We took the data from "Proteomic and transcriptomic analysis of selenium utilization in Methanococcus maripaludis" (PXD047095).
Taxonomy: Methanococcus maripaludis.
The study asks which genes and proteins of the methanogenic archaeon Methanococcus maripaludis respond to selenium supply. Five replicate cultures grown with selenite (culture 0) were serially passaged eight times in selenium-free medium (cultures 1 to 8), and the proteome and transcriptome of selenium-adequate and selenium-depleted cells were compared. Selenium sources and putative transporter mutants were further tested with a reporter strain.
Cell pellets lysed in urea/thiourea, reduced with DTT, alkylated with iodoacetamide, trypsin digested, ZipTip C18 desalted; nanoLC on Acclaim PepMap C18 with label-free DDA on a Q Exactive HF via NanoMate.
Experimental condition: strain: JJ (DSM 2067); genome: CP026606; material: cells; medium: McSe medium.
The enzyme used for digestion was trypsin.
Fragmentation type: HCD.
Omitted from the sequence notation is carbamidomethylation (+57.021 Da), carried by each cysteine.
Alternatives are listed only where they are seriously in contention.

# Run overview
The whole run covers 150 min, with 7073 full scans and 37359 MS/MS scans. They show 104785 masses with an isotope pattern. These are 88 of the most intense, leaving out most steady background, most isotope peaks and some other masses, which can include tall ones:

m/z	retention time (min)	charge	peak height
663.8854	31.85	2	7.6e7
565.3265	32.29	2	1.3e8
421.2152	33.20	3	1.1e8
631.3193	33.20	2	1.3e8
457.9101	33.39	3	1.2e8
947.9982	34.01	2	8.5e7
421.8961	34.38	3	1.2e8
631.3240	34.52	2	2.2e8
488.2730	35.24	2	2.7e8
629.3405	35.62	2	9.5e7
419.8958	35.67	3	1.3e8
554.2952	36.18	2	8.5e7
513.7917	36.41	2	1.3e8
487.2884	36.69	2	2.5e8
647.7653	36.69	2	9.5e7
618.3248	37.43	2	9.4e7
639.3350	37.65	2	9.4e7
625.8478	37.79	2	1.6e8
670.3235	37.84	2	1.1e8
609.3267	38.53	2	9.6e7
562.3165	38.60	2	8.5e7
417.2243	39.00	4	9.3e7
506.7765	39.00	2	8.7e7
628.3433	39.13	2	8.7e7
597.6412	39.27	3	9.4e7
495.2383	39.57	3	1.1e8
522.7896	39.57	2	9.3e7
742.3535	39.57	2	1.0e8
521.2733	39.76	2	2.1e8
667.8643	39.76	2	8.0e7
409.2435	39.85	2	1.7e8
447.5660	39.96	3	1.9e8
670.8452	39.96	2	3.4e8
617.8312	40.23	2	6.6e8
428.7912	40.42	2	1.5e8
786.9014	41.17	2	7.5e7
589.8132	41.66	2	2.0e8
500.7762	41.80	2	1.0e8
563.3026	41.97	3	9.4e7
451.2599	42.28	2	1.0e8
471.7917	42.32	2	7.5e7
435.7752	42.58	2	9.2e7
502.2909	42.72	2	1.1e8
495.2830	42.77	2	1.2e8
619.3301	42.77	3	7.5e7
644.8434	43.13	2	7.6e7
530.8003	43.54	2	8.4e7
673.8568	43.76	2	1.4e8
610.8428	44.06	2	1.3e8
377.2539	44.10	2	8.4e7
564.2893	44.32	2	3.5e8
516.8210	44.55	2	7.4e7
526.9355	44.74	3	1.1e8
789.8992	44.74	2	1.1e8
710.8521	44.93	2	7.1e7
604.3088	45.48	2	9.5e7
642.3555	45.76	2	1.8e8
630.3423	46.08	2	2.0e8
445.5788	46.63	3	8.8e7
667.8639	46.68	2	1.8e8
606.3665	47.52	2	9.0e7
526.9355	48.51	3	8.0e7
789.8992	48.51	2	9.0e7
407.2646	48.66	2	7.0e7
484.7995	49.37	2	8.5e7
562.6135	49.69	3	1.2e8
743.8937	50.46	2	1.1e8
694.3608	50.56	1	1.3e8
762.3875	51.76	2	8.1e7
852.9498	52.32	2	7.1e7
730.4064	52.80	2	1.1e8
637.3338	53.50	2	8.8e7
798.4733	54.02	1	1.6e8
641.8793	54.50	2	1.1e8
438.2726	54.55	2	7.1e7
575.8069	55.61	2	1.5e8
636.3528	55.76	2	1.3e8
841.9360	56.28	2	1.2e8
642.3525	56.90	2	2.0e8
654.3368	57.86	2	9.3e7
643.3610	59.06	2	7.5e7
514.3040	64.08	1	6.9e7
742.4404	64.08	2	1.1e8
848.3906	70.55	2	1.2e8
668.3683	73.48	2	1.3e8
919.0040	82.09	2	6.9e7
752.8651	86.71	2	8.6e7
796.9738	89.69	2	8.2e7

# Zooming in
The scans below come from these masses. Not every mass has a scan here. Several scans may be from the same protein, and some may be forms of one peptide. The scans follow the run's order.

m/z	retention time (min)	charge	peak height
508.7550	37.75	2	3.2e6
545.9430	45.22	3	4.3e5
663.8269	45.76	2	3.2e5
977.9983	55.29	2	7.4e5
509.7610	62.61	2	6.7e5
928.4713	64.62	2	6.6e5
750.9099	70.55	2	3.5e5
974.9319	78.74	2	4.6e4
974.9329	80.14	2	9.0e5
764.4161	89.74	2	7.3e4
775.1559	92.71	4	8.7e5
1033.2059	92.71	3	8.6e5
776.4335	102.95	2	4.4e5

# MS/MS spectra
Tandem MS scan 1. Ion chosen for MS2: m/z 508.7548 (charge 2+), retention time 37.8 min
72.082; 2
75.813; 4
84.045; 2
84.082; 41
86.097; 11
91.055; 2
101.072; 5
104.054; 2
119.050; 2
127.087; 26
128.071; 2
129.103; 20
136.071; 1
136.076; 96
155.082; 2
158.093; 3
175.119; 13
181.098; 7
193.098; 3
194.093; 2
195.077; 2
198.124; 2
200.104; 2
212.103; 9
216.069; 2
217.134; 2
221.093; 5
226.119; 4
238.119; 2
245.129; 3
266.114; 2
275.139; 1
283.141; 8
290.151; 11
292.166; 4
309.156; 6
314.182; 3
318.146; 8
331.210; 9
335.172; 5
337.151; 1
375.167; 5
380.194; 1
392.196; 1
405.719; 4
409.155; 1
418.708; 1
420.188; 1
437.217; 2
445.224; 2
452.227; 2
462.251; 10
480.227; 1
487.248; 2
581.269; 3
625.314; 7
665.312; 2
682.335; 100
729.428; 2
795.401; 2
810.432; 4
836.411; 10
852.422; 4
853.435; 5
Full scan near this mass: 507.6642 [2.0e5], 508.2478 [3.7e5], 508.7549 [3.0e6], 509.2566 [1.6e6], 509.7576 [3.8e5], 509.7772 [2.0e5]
Ranking:
- YK[Carbamyl]GYMGVR: likely
- [Carbamyl]-YKGYMGVR: unlikely
Same sequence; the site is what is uncertain.
Labelled peaks, taking the likeliest candidate: 72.08 (Imm-V) | 104.05 (Imm-M) | 136.08 (Imm-Y) | 158.09 (y1-NH3) | 175.12 (y1) | 193.10 (int GY-CO) | 221.09 (int GY) | 314.18 (y3-NH3) | 318.15 (b2-NH3) | 331.21 (y3) | 335.17 (b2) | 375.17 (b3-NH3) | 392.20 (b3) | 409.16 (int GYMG) | 418.71 (y7-NH3(2+)) | 445.22 (y4-NH3) | 462.25 (y4) | 625.31 (y5) | 665.31 (y6-NH3) | 682.34 (y6) | 836.41 (y7-NH3) | 853.44 (y7)

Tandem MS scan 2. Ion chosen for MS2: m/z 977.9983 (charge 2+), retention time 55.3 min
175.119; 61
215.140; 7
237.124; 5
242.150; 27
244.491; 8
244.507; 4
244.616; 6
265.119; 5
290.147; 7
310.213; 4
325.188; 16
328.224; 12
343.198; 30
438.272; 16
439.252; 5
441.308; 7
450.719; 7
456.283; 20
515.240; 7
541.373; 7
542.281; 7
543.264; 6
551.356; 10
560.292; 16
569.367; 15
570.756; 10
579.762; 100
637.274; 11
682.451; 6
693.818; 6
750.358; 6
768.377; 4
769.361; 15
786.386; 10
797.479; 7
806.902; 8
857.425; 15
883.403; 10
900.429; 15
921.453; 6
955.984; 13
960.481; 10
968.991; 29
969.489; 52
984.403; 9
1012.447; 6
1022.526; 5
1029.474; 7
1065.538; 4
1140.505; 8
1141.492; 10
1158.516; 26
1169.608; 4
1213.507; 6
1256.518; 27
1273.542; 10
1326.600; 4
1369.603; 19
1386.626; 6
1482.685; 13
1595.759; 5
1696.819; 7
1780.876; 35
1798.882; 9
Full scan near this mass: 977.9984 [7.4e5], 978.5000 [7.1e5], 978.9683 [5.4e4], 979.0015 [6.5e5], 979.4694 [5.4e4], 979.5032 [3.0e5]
Ranking:
- LQTLLIDEENPENRDR: confident
Labelled peaks: 175.12 (y1) | 215.14 (int TL) | 242.15 (b2) | 290.15 (y2) | 310.21 (int TLL-H2O) | 325.19 (b3-H2O) | 328.22 (int TLL) | 343.20 (b3) | 438.27 (b4-H2O) | 439.25 (b4-NH3) | 441.31 (int TLLI) | 456.28 (b4) | 515.24 (y8(2+)) | 541.37 (a5) | 542.28 (y4-H2O) | 543.26 (y4-NH3) | 551.36 (b5-H2O) | 560.29 (y4) | 569.37 (b5) | 570.76 (y9-H2O(2+)) | 579.76 (y9(2+)) | 637.27 (y10(2+)) | 682.45 (b6) | 693.82 (y11(2+)) | 750.36 (y12(2+)) | 768.38 (y6-H2O) | 769.36 (y6-NH3) | 786.39 (y6) | 797.48 (b7) | 806.90 (y13(2+)) | 857.43 (y14(2+)) | 883.40 (y7-NH3) | 900.43 (y7) | 921.45 (y15(2+)) | 968.99 (prec-H2O(2+)) | 969.49 (prec-NH3(2+)) | 1012.45 (y8-NH3) | 1029.47 (y8) | 1140.51 (y9-H2O) | 1141.49 (y9-NH3) | 1158.52 (y9) | 1169.61 (b10) | 1256.52 (y10-NH3) | 1273.54 (y10) | 1369.60 (y11-NH3) | 1386.63 (y11) | 1482.69 (y12-NH3) | 1595.76 (y13-NH3) | 1696.82 (y14-NH3) | 1780.88 (b15)

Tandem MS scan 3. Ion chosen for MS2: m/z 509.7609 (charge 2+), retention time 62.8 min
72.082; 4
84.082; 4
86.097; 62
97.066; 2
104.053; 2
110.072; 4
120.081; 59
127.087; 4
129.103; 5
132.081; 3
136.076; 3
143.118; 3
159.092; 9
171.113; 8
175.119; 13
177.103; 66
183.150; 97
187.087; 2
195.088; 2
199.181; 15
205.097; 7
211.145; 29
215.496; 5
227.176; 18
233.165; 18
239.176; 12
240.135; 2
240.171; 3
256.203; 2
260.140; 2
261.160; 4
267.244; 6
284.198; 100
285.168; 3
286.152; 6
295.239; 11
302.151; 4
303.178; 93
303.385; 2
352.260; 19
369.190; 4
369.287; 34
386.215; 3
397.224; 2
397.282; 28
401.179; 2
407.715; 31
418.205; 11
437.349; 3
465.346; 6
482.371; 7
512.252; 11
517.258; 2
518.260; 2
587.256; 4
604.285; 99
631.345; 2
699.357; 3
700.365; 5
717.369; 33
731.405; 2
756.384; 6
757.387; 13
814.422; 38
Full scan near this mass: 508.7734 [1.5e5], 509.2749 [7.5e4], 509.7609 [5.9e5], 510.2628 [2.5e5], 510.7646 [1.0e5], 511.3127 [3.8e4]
Ranking:
- GFPIWDQR: confident
Labelled peaks: 86.10 (Imm-L/I) | 120.08 (Imm-F) | 159.09 (Imm-W) | 175.12 (y1) | 177.10 (a2) | 183.15 (int PI-CO) | 187.09 (b2-H2O) | 205.10 (b2) | 211.15 (int PI) | 285.17 (y2-H2O) | 286.15 (y2-NH3) | 302.15 (b3) | 303.18 (y2) | 397.22 (b4-H2O) | 401.18 (y3-NH3) | 407.72 (y6(2+)) | 418.21 (y3) | 512.25 (int PIWD) | 587.26 (y4-NH3) | 604.29 (y4) | 699.36 (y5-H2O) | 717.37 (y5) | 814.42 (y6)

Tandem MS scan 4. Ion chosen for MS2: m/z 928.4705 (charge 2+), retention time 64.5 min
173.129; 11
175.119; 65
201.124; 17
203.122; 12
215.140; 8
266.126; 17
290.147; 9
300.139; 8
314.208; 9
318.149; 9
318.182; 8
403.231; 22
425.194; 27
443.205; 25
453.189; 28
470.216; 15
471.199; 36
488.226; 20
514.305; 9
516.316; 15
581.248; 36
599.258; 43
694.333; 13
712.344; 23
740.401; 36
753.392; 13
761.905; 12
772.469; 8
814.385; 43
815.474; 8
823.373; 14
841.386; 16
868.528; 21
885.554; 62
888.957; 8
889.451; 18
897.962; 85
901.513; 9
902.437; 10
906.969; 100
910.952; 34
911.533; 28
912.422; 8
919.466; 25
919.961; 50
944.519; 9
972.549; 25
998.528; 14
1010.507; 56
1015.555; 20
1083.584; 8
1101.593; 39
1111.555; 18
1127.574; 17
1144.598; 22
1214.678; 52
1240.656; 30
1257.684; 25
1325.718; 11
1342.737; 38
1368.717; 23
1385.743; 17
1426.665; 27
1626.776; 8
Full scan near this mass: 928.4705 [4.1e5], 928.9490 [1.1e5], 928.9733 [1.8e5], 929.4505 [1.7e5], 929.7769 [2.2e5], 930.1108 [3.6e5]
Ranking:
- EGFHQLEAEQK[Carbamyl]ILDR: likely
Labelled peaks: 175.12 (y1) | 290.15 (y2) | 403.23 (y3) | 443.21 (a4) | 453.19 (b4-H2O) | 470.22 (int GFHQ) | 471.20 (b4) | 516.32 (y4) | 581.25 (b5-H2O) | 599.26 (b5) | 694.33 (b6-H2O) | 712.34 (b6) | 753.39 (y12-NH3(2+)) | 761.91 (y12(2+)) | 815.47 (y6) | 823.37 (b7-H2O) | 841.39 (b7) | 912.42 (b8) | 919.47 (prec-H2O(2+)) | 919.96 (prec-NH3(2+)) | 944.52 (y7) | 998.53 (y8-NH3) | 1015.56 (y8) | 1127.57 (y9-NH3) | 1144.60 (y9) | 1240.66 (y10-NH3) | 1257.68 (y10) | 1368.72 (y11-NH3) | 1385.74 (y11)

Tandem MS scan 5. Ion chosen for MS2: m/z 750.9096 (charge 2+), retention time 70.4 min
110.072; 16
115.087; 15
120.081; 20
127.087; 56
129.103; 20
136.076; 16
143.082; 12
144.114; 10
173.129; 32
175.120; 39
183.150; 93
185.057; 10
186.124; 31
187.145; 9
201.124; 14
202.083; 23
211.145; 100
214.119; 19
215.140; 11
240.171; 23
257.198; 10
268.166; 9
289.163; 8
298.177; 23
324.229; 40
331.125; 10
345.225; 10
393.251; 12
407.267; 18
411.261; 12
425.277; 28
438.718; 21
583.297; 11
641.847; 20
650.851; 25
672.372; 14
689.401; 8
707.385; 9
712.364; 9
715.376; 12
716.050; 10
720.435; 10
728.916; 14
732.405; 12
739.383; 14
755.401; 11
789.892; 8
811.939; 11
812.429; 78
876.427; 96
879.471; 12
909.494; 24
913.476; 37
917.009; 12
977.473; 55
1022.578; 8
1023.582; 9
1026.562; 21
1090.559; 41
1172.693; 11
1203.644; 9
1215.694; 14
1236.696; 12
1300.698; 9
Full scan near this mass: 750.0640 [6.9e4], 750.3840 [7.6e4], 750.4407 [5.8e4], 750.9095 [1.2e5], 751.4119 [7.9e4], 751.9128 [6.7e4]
Ranking:
- SLPLLTPM[Oxidation]SEIAGR: confident
Labelled peaks: 173.13 (a2) | 175.12 (y1) | 201.12 (b2) | 298.18 (b3) | 324.23 (int LPL) | 393.25 (b4-H2O) | 411.26 (b4) | 425.28 (int PLLT) | 438.72 (y8(2+)) | 641.85 (y12-H2O(2+)) | 650.85 (y12(2+)) | 715.38 (y7-CH4SO) | 812.43 (y8-CH4SO) | 876.43 (y8) | 913.48 (y9-CH4SO) | 977.47 (y9) | 1026.56 (y10-CH4SO) | 1090.56 (y10) | 1203.64 (y11) | 1236.70 (y12-CH4SO) | 1300.70 (y12)

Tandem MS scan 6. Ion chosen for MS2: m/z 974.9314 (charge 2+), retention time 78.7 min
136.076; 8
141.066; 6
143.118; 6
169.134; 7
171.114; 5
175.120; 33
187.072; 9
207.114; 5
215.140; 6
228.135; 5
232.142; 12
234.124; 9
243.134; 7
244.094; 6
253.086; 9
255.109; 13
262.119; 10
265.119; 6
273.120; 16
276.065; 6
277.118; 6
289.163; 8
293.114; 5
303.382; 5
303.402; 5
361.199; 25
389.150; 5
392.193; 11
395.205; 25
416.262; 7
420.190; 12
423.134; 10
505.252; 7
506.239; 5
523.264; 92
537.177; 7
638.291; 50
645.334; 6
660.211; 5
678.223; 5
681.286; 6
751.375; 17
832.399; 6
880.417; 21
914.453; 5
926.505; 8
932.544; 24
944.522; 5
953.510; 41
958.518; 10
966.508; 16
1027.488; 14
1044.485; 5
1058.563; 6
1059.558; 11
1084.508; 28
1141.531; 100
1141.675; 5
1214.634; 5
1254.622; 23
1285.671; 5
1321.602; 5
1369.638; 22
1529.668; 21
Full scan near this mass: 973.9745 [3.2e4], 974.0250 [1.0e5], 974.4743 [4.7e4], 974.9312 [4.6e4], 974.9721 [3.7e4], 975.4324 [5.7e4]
Ranking:
- GTNFCDIGGFEIDQYGR: confident
Labelled peaks: 136.08 (Imm-Y) | 141.07 (b2-H2O) | 143.12 (int IG-CO) | 171.11 (int IG) | 175.12 (y1) | 215.14 (int EI-CO) | 228.14 (int IGG) | 232.14 (y2) | 234.12 (int NF-CO) | 243.13 (int EI) | 244.09 (int DQ) | 255.11 (b3-H2O) | 262.12 (int NF) | 273.12 (b3) | 276.07 (int CD) | 277.12 (int FE) | 389.15 (int CDI) | 392.19 (a4) | 395.21 (y3) | 420.19 (b4) | 423.13 (int FCD) | 505.25 (y4-H2O) | 506.24 (y4-NH3) | 523.26 (y4) | 537.18 (int NFCD) | 638.29 (y5) | 678.22 (b6-NH3) | 751.38 (y6) | 880.42 (y7) | 1027.49 (y8) | 1084.51 (y9) | 1141.53 (y10) | 1254.62 (y11) | 1369.64 (y12) | 1529.67 (y13)

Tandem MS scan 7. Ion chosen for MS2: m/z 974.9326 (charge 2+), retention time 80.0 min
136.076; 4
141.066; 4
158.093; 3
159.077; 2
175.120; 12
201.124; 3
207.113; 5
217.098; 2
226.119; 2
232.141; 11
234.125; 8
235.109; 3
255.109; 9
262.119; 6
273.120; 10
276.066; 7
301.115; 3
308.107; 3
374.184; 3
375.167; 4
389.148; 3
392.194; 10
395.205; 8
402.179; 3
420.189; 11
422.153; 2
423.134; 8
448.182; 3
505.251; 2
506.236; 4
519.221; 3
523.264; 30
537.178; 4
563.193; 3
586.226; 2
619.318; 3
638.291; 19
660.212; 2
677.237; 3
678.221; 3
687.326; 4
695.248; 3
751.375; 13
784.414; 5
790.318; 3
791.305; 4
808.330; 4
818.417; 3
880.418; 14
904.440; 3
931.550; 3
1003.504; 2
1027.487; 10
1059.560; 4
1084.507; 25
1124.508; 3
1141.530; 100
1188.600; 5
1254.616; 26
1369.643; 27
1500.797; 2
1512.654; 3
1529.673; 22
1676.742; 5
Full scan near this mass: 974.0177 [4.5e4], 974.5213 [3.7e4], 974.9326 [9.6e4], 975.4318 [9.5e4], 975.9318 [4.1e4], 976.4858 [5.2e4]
The same precursor as scan 6. Shared peaks include that scan's y6, y7, y8, y9, y10, y11, y12 and y13.
Ranking:
- GTNFCDIGGFEIDQYGR: confident
Labelled peaks: 136.08 (Imm-Y) | 141.07 (b2-H2O) | 158.09 (y1-NH3) | 159.08 (b2) | 175.12 (y1) | 232.14 (y2) | 234.13 (int NF-CO) | 255.11 (b3-H2O) | 262.12 (int NF) | 273.12 (b3) | 276.07 (int CD) | 308.11 (int FC) | 389.15 (int CDI) | 392.19 (a4) | 395.21 (y3) | 402.18 (b4-H2O) | 420.19 (b4) | 422.15 (int NFC) | 423.13 (int FCD) | 505.25 (y4-H2O) | 506.24 (y4-NH3) | 523.26 (y4) | 537.18 (int NFCD) | 563.19 (b5-NH3) | 638.29 (y5) | 677.24 (b6-H2O) | 678.22 (b6-NH3) | 695.25 (b6) | 751.38 (y6) | 790.32 (b7-H2O) | 791.31 (b7-NH3) | 808.33 (b7) | 880.42 (y7) | 1027.49 (y8) | 1084.51 (y9) | 1124.51 (y10-NH3) | 1141.53 (y10) | 1254.62 (y11) | 1369.64 (y12) | 1512.65 (y13-NH3) | 1529.67 (y13) | 1676.74 (y14)

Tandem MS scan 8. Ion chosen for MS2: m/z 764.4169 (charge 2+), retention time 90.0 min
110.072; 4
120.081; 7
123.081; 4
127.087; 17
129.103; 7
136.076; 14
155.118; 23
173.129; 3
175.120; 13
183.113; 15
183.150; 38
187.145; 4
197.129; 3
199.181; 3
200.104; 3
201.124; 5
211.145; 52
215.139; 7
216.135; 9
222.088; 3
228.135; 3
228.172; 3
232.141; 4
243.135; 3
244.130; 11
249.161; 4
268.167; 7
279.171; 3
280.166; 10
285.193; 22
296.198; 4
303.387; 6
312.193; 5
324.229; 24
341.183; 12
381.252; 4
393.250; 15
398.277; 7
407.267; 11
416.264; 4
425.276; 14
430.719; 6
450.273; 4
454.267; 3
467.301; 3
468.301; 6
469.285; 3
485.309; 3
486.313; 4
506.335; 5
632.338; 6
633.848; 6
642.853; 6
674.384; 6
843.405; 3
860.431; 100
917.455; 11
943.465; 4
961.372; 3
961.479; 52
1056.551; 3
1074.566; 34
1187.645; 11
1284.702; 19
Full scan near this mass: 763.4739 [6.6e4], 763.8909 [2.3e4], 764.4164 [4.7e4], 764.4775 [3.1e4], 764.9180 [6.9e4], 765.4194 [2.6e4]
Ranking:
- [Carbamyl]-SLPLLTPMSEIAGR: probable
Labelled peaks: 175.12 (y1) | 183.15 (int LP-CO) | 187.15 (int LT-CO) | 197.13 (int LT-H2O) | 211.15 (int LP) | 215.14 (int LT) | 216.14 (a2) | 232.14 (y2) | 243.14 (int EI) | 244.13 (b2) | 312.19 (int LTP) | 324.23 (int LPL) | 341.18 (b3) | 416.26 (y4) | 425.28 (int PLLT) | 430.72 (y8(2+)) | 454.27 (b4) | 632.34 (y6) | 633.85 (y12-H2O(2+)) | 642.85 (y12(2+)) | 843.41 (y8-NH3) | 860.43 (y8) | 943.47 (y9-H2O) | 961.48 (y9) | 1056.55 (y10-H2O) | 1074.57 (y10) | 1187.65 (y11) | 1284.70 (y12)

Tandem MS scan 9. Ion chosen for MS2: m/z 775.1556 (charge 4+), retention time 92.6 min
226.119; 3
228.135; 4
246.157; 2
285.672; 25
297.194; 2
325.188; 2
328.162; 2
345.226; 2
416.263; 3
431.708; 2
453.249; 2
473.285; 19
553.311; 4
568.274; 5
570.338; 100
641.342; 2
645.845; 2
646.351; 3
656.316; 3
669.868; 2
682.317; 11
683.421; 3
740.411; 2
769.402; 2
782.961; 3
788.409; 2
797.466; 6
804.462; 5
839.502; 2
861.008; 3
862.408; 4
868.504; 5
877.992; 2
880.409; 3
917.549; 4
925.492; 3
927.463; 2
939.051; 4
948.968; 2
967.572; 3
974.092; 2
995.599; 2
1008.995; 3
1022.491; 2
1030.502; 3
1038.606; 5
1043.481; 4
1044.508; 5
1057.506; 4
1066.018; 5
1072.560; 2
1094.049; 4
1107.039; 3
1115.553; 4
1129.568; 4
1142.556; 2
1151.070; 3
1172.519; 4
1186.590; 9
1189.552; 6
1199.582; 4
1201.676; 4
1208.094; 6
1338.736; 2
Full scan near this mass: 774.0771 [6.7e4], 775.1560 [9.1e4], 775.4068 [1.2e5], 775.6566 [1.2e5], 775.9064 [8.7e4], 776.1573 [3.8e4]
Ranking:
- ITTHDNPTYEK[Carbamyl]FGVIHYAVANIPGAVAR: probable
Labelled peaks: 226.12 (int PGA) | 228.14 (int NI) | 246.16 (y2) | 285.67 (y6(2+)) | 325.19 (int NIP) | 345.23 (y3) | 416.26 (y4) | 431.71 (b8-H2O(2+)) | 453.25 (b4) | 473.29 (y5) | 553.31 (y6-NH3) | 568.27 (b5) | 570.34 (y6) | 669.87 (y13(2+)) | 682.32 (b6) | 683.42 (y7) | 797.47 (y8) | 804.46 (y16(2+)) | 862.41 (b8-H2O) | 868.50 (y9) | 877.99 (y17(2+)) | 948.97 (b16(2+)) | 967.57 (y10) | 1030.50 (b17(2+)) | 1038.61 (y11) | 1043.48 (b9) | 1057.51 (b18-NH3(2+)) | 1066.02 (b18(2+)) | 1107.04 (b19-NH3(2+)) | 1115.55 (b19(2+)) | 1142.56 (b20-NH3(2+)) | 1151.07 (b20(2+)) | 1172.52 (b10) | 1199.58 (b21-NH3(2+)) | 1201.68 (y12) | 1208.09 (b21(2+)) | 1338.74 (y13)

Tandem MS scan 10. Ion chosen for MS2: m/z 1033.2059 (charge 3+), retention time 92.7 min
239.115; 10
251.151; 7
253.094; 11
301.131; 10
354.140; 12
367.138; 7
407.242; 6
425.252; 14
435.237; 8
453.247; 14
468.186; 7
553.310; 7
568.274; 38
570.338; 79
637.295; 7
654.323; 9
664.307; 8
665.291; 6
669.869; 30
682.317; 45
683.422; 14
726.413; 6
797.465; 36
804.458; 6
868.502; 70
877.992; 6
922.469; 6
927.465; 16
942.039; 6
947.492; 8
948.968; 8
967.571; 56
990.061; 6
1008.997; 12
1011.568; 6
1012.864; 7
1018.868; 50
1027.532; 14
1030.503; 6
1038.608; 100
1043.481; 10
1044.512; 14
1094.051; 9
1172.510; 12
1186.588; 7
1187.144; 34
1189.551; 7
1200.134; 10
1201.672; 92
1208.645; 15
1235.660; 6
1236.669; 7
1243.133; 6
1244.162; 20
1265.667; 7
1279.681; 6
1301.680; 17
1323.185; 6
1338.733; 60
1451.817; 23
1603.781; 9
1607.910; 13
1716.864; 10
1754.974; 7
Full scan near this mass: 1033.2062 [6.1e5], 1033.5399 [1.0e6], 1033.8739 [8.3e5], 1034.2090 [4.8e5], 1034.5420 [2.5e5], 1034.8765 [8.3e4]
Same neutral mass as scan 9, at another charge and at about the same time. Shared peaks include scan 9's y9, y10, y11, y12, y13, y13(2+), y16(2+) and y17(2+).
Ranking:
- ITTHDNPTYEK[Carbamyl]FGVIHYAVANIPGAVAR: probable
Labelled peaks: 239.12 (int TH) | 251.15 (int IH) | 253.09 (int HD) | 301.13 (int HY) | 354.14 (int THD) | 367.14 (int HDN) | 407.24 (int GVIH) | 425.25 (a4) | 435.24 (b4-H2O) | 453.25 (b4) | 468.19 (int THDN) | 553.31 (y6-NH3) | 568.27 (b5) | 570.34 (y6) | 654.32 (a6) | 664.31 (b6-H2O) | 665.29 (b6-NH3) | 669.87 (y13(2+)) | 682.32 (b6) | 683.42 (y7) | 726.41 (y14(2+)) | 797.47 (y8) | 804.46 (y16(2+)) | 868.50 (y9) | 877.99 (y17(2+)) | 948.97 (b16(2+)) | 967.57 (y10) | 1027.53 (prec-NH3(3+)) | 1030.50 (b17(2+)) | 1038.61 (y11) | 1043.48 (b9) | 1200.13 (y22-NH3(2+)) | 1201.67 (y12) | 1208.65 (y22(2+)) | 1265.67 (y23(2+)) | 1323.19 (y24(2+)) | 1338.73 (y13) | 1451.82 (y14) | 1607.91 (y16) | 1754.97 (y17)

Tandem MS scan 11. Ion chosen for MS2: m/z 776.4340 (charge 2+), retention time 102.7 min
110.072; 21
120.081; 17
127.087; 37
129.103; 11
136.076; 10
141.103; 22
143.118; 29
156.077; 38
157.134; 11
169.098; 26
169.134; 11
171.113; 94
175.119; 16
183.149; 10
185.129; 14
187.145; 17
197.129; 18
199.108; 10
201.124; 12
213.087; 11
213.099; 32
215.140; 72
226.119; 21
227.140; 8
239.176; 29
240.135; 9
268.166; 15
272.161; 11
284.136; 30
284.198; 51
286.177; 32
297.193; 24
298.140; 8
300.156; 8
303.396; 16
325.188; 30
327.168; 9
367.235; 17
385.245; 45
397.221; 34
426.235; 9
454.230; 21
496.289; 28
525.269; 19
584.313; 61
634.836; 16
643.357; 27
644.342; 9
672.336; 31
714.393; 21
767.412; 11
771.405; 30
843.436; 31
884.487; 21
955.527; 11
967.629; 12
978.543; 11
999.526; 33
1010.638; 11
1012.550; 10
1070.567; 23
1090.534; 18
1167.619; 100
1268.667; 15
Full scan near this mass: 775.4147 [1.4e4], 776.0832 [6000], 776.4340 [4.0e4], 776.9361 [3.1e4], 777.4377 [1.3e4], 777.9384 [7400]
Ranking:
- VAITPAGVEAFVLAGH: confident
Labelled peaks: 110.07 (Imm-H) | 120.08 (Imm-F) | 141.10 (int PA-CO) | 143.12 (a2) | 156.08 (y1) | 157.13 (int AI-CO) | 169.10 (int PA) | 171.11 (b2) | 185.13 (int AI) | 187.15 (int IT-CO) | 197.13 (int IT-H2O) | 199.11 (int TP) | 213.10 (y2) | 215.14 (int IT) | 226.12 (int PAG) | 268.17 (int AIT-H2O) | 284.14 (y3) | 284.20 (b3) | 286.18 (int AIT) | 300.16 (int VEA) | 325.19 (int PAGV) | 327.17 (int TPAG) | 367.24 (b4-H2O) | 385.25 (b4) | 397.22 (y4) | 454.23 (int PAGVE) | 496.29 (y5) | 525.27 (int PAGVEA) | 584.31 (y12(2+)) | 634.84 (y13(2+)) | 643.36 (y6) | 714.39 (y7) | 843.44 (y8) | 999.53 (y10) | 1070.57 (y11) | 1167.62 (y12) | 1268.67 (y13)

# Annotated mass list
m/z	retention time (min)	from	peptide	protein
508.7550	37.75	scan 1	YK[Carbamyl]GYMGVR (site uncertain)	UPF0288 protein H0S71_05675 (A0A7J9NWE6)
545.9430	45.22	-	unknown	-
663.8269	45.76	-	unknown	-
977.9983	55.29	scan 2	LQTLLIDEENPENRDR	UPF0288 protein H0S71_05675 (A0A7J9NWE6)
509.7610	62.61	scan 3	GFPIWDQR	Methanogenesis marker protein 6 (A0A2L1CA02)
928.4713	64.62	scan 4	EGFHQLEAEQK[Carbamyl]ILDR (uncertain)	Methanogenesis marker protein 6 (A0A2L1CA02), if the peptide is right
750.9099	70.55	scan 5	SLPLLTPM[Oxidation]SEIAGR	ald
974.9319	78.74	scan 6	GTNFCDIGGFEIDQYGR	argC
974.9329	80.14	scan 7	GTNFCDIGGFEIDQYGR	argC
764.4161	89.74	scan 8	[Carbamyl]-SLPLLTPMSEIAGR	ald
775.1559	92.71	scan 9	ITTHDNPTYEK[Carbamyl]FGVIHYAVANIPGAVAR	ald
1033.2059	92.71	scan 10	ITTHDNPTYEK[Carbamyl]FGVIHYAVANIPGAVAR	ald
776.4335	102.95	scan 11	VAITPAGVEAFVLAGH	ald

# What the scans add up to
- Scans 1 and 2: 2 peptides of UPF0288 protein H0S71_05675 (H0S71_05675, A0A7J9NWE6). These scans cover residues 237-252 and 447-454 of its 501 residues.
- Scans 5, 8, 9, 10 and 11: 3 peptides of Alanine dehydrogenase (ald, Q6LX40). These scans cover residues 16-31, 126-139 and 281-308 of its 373 residues.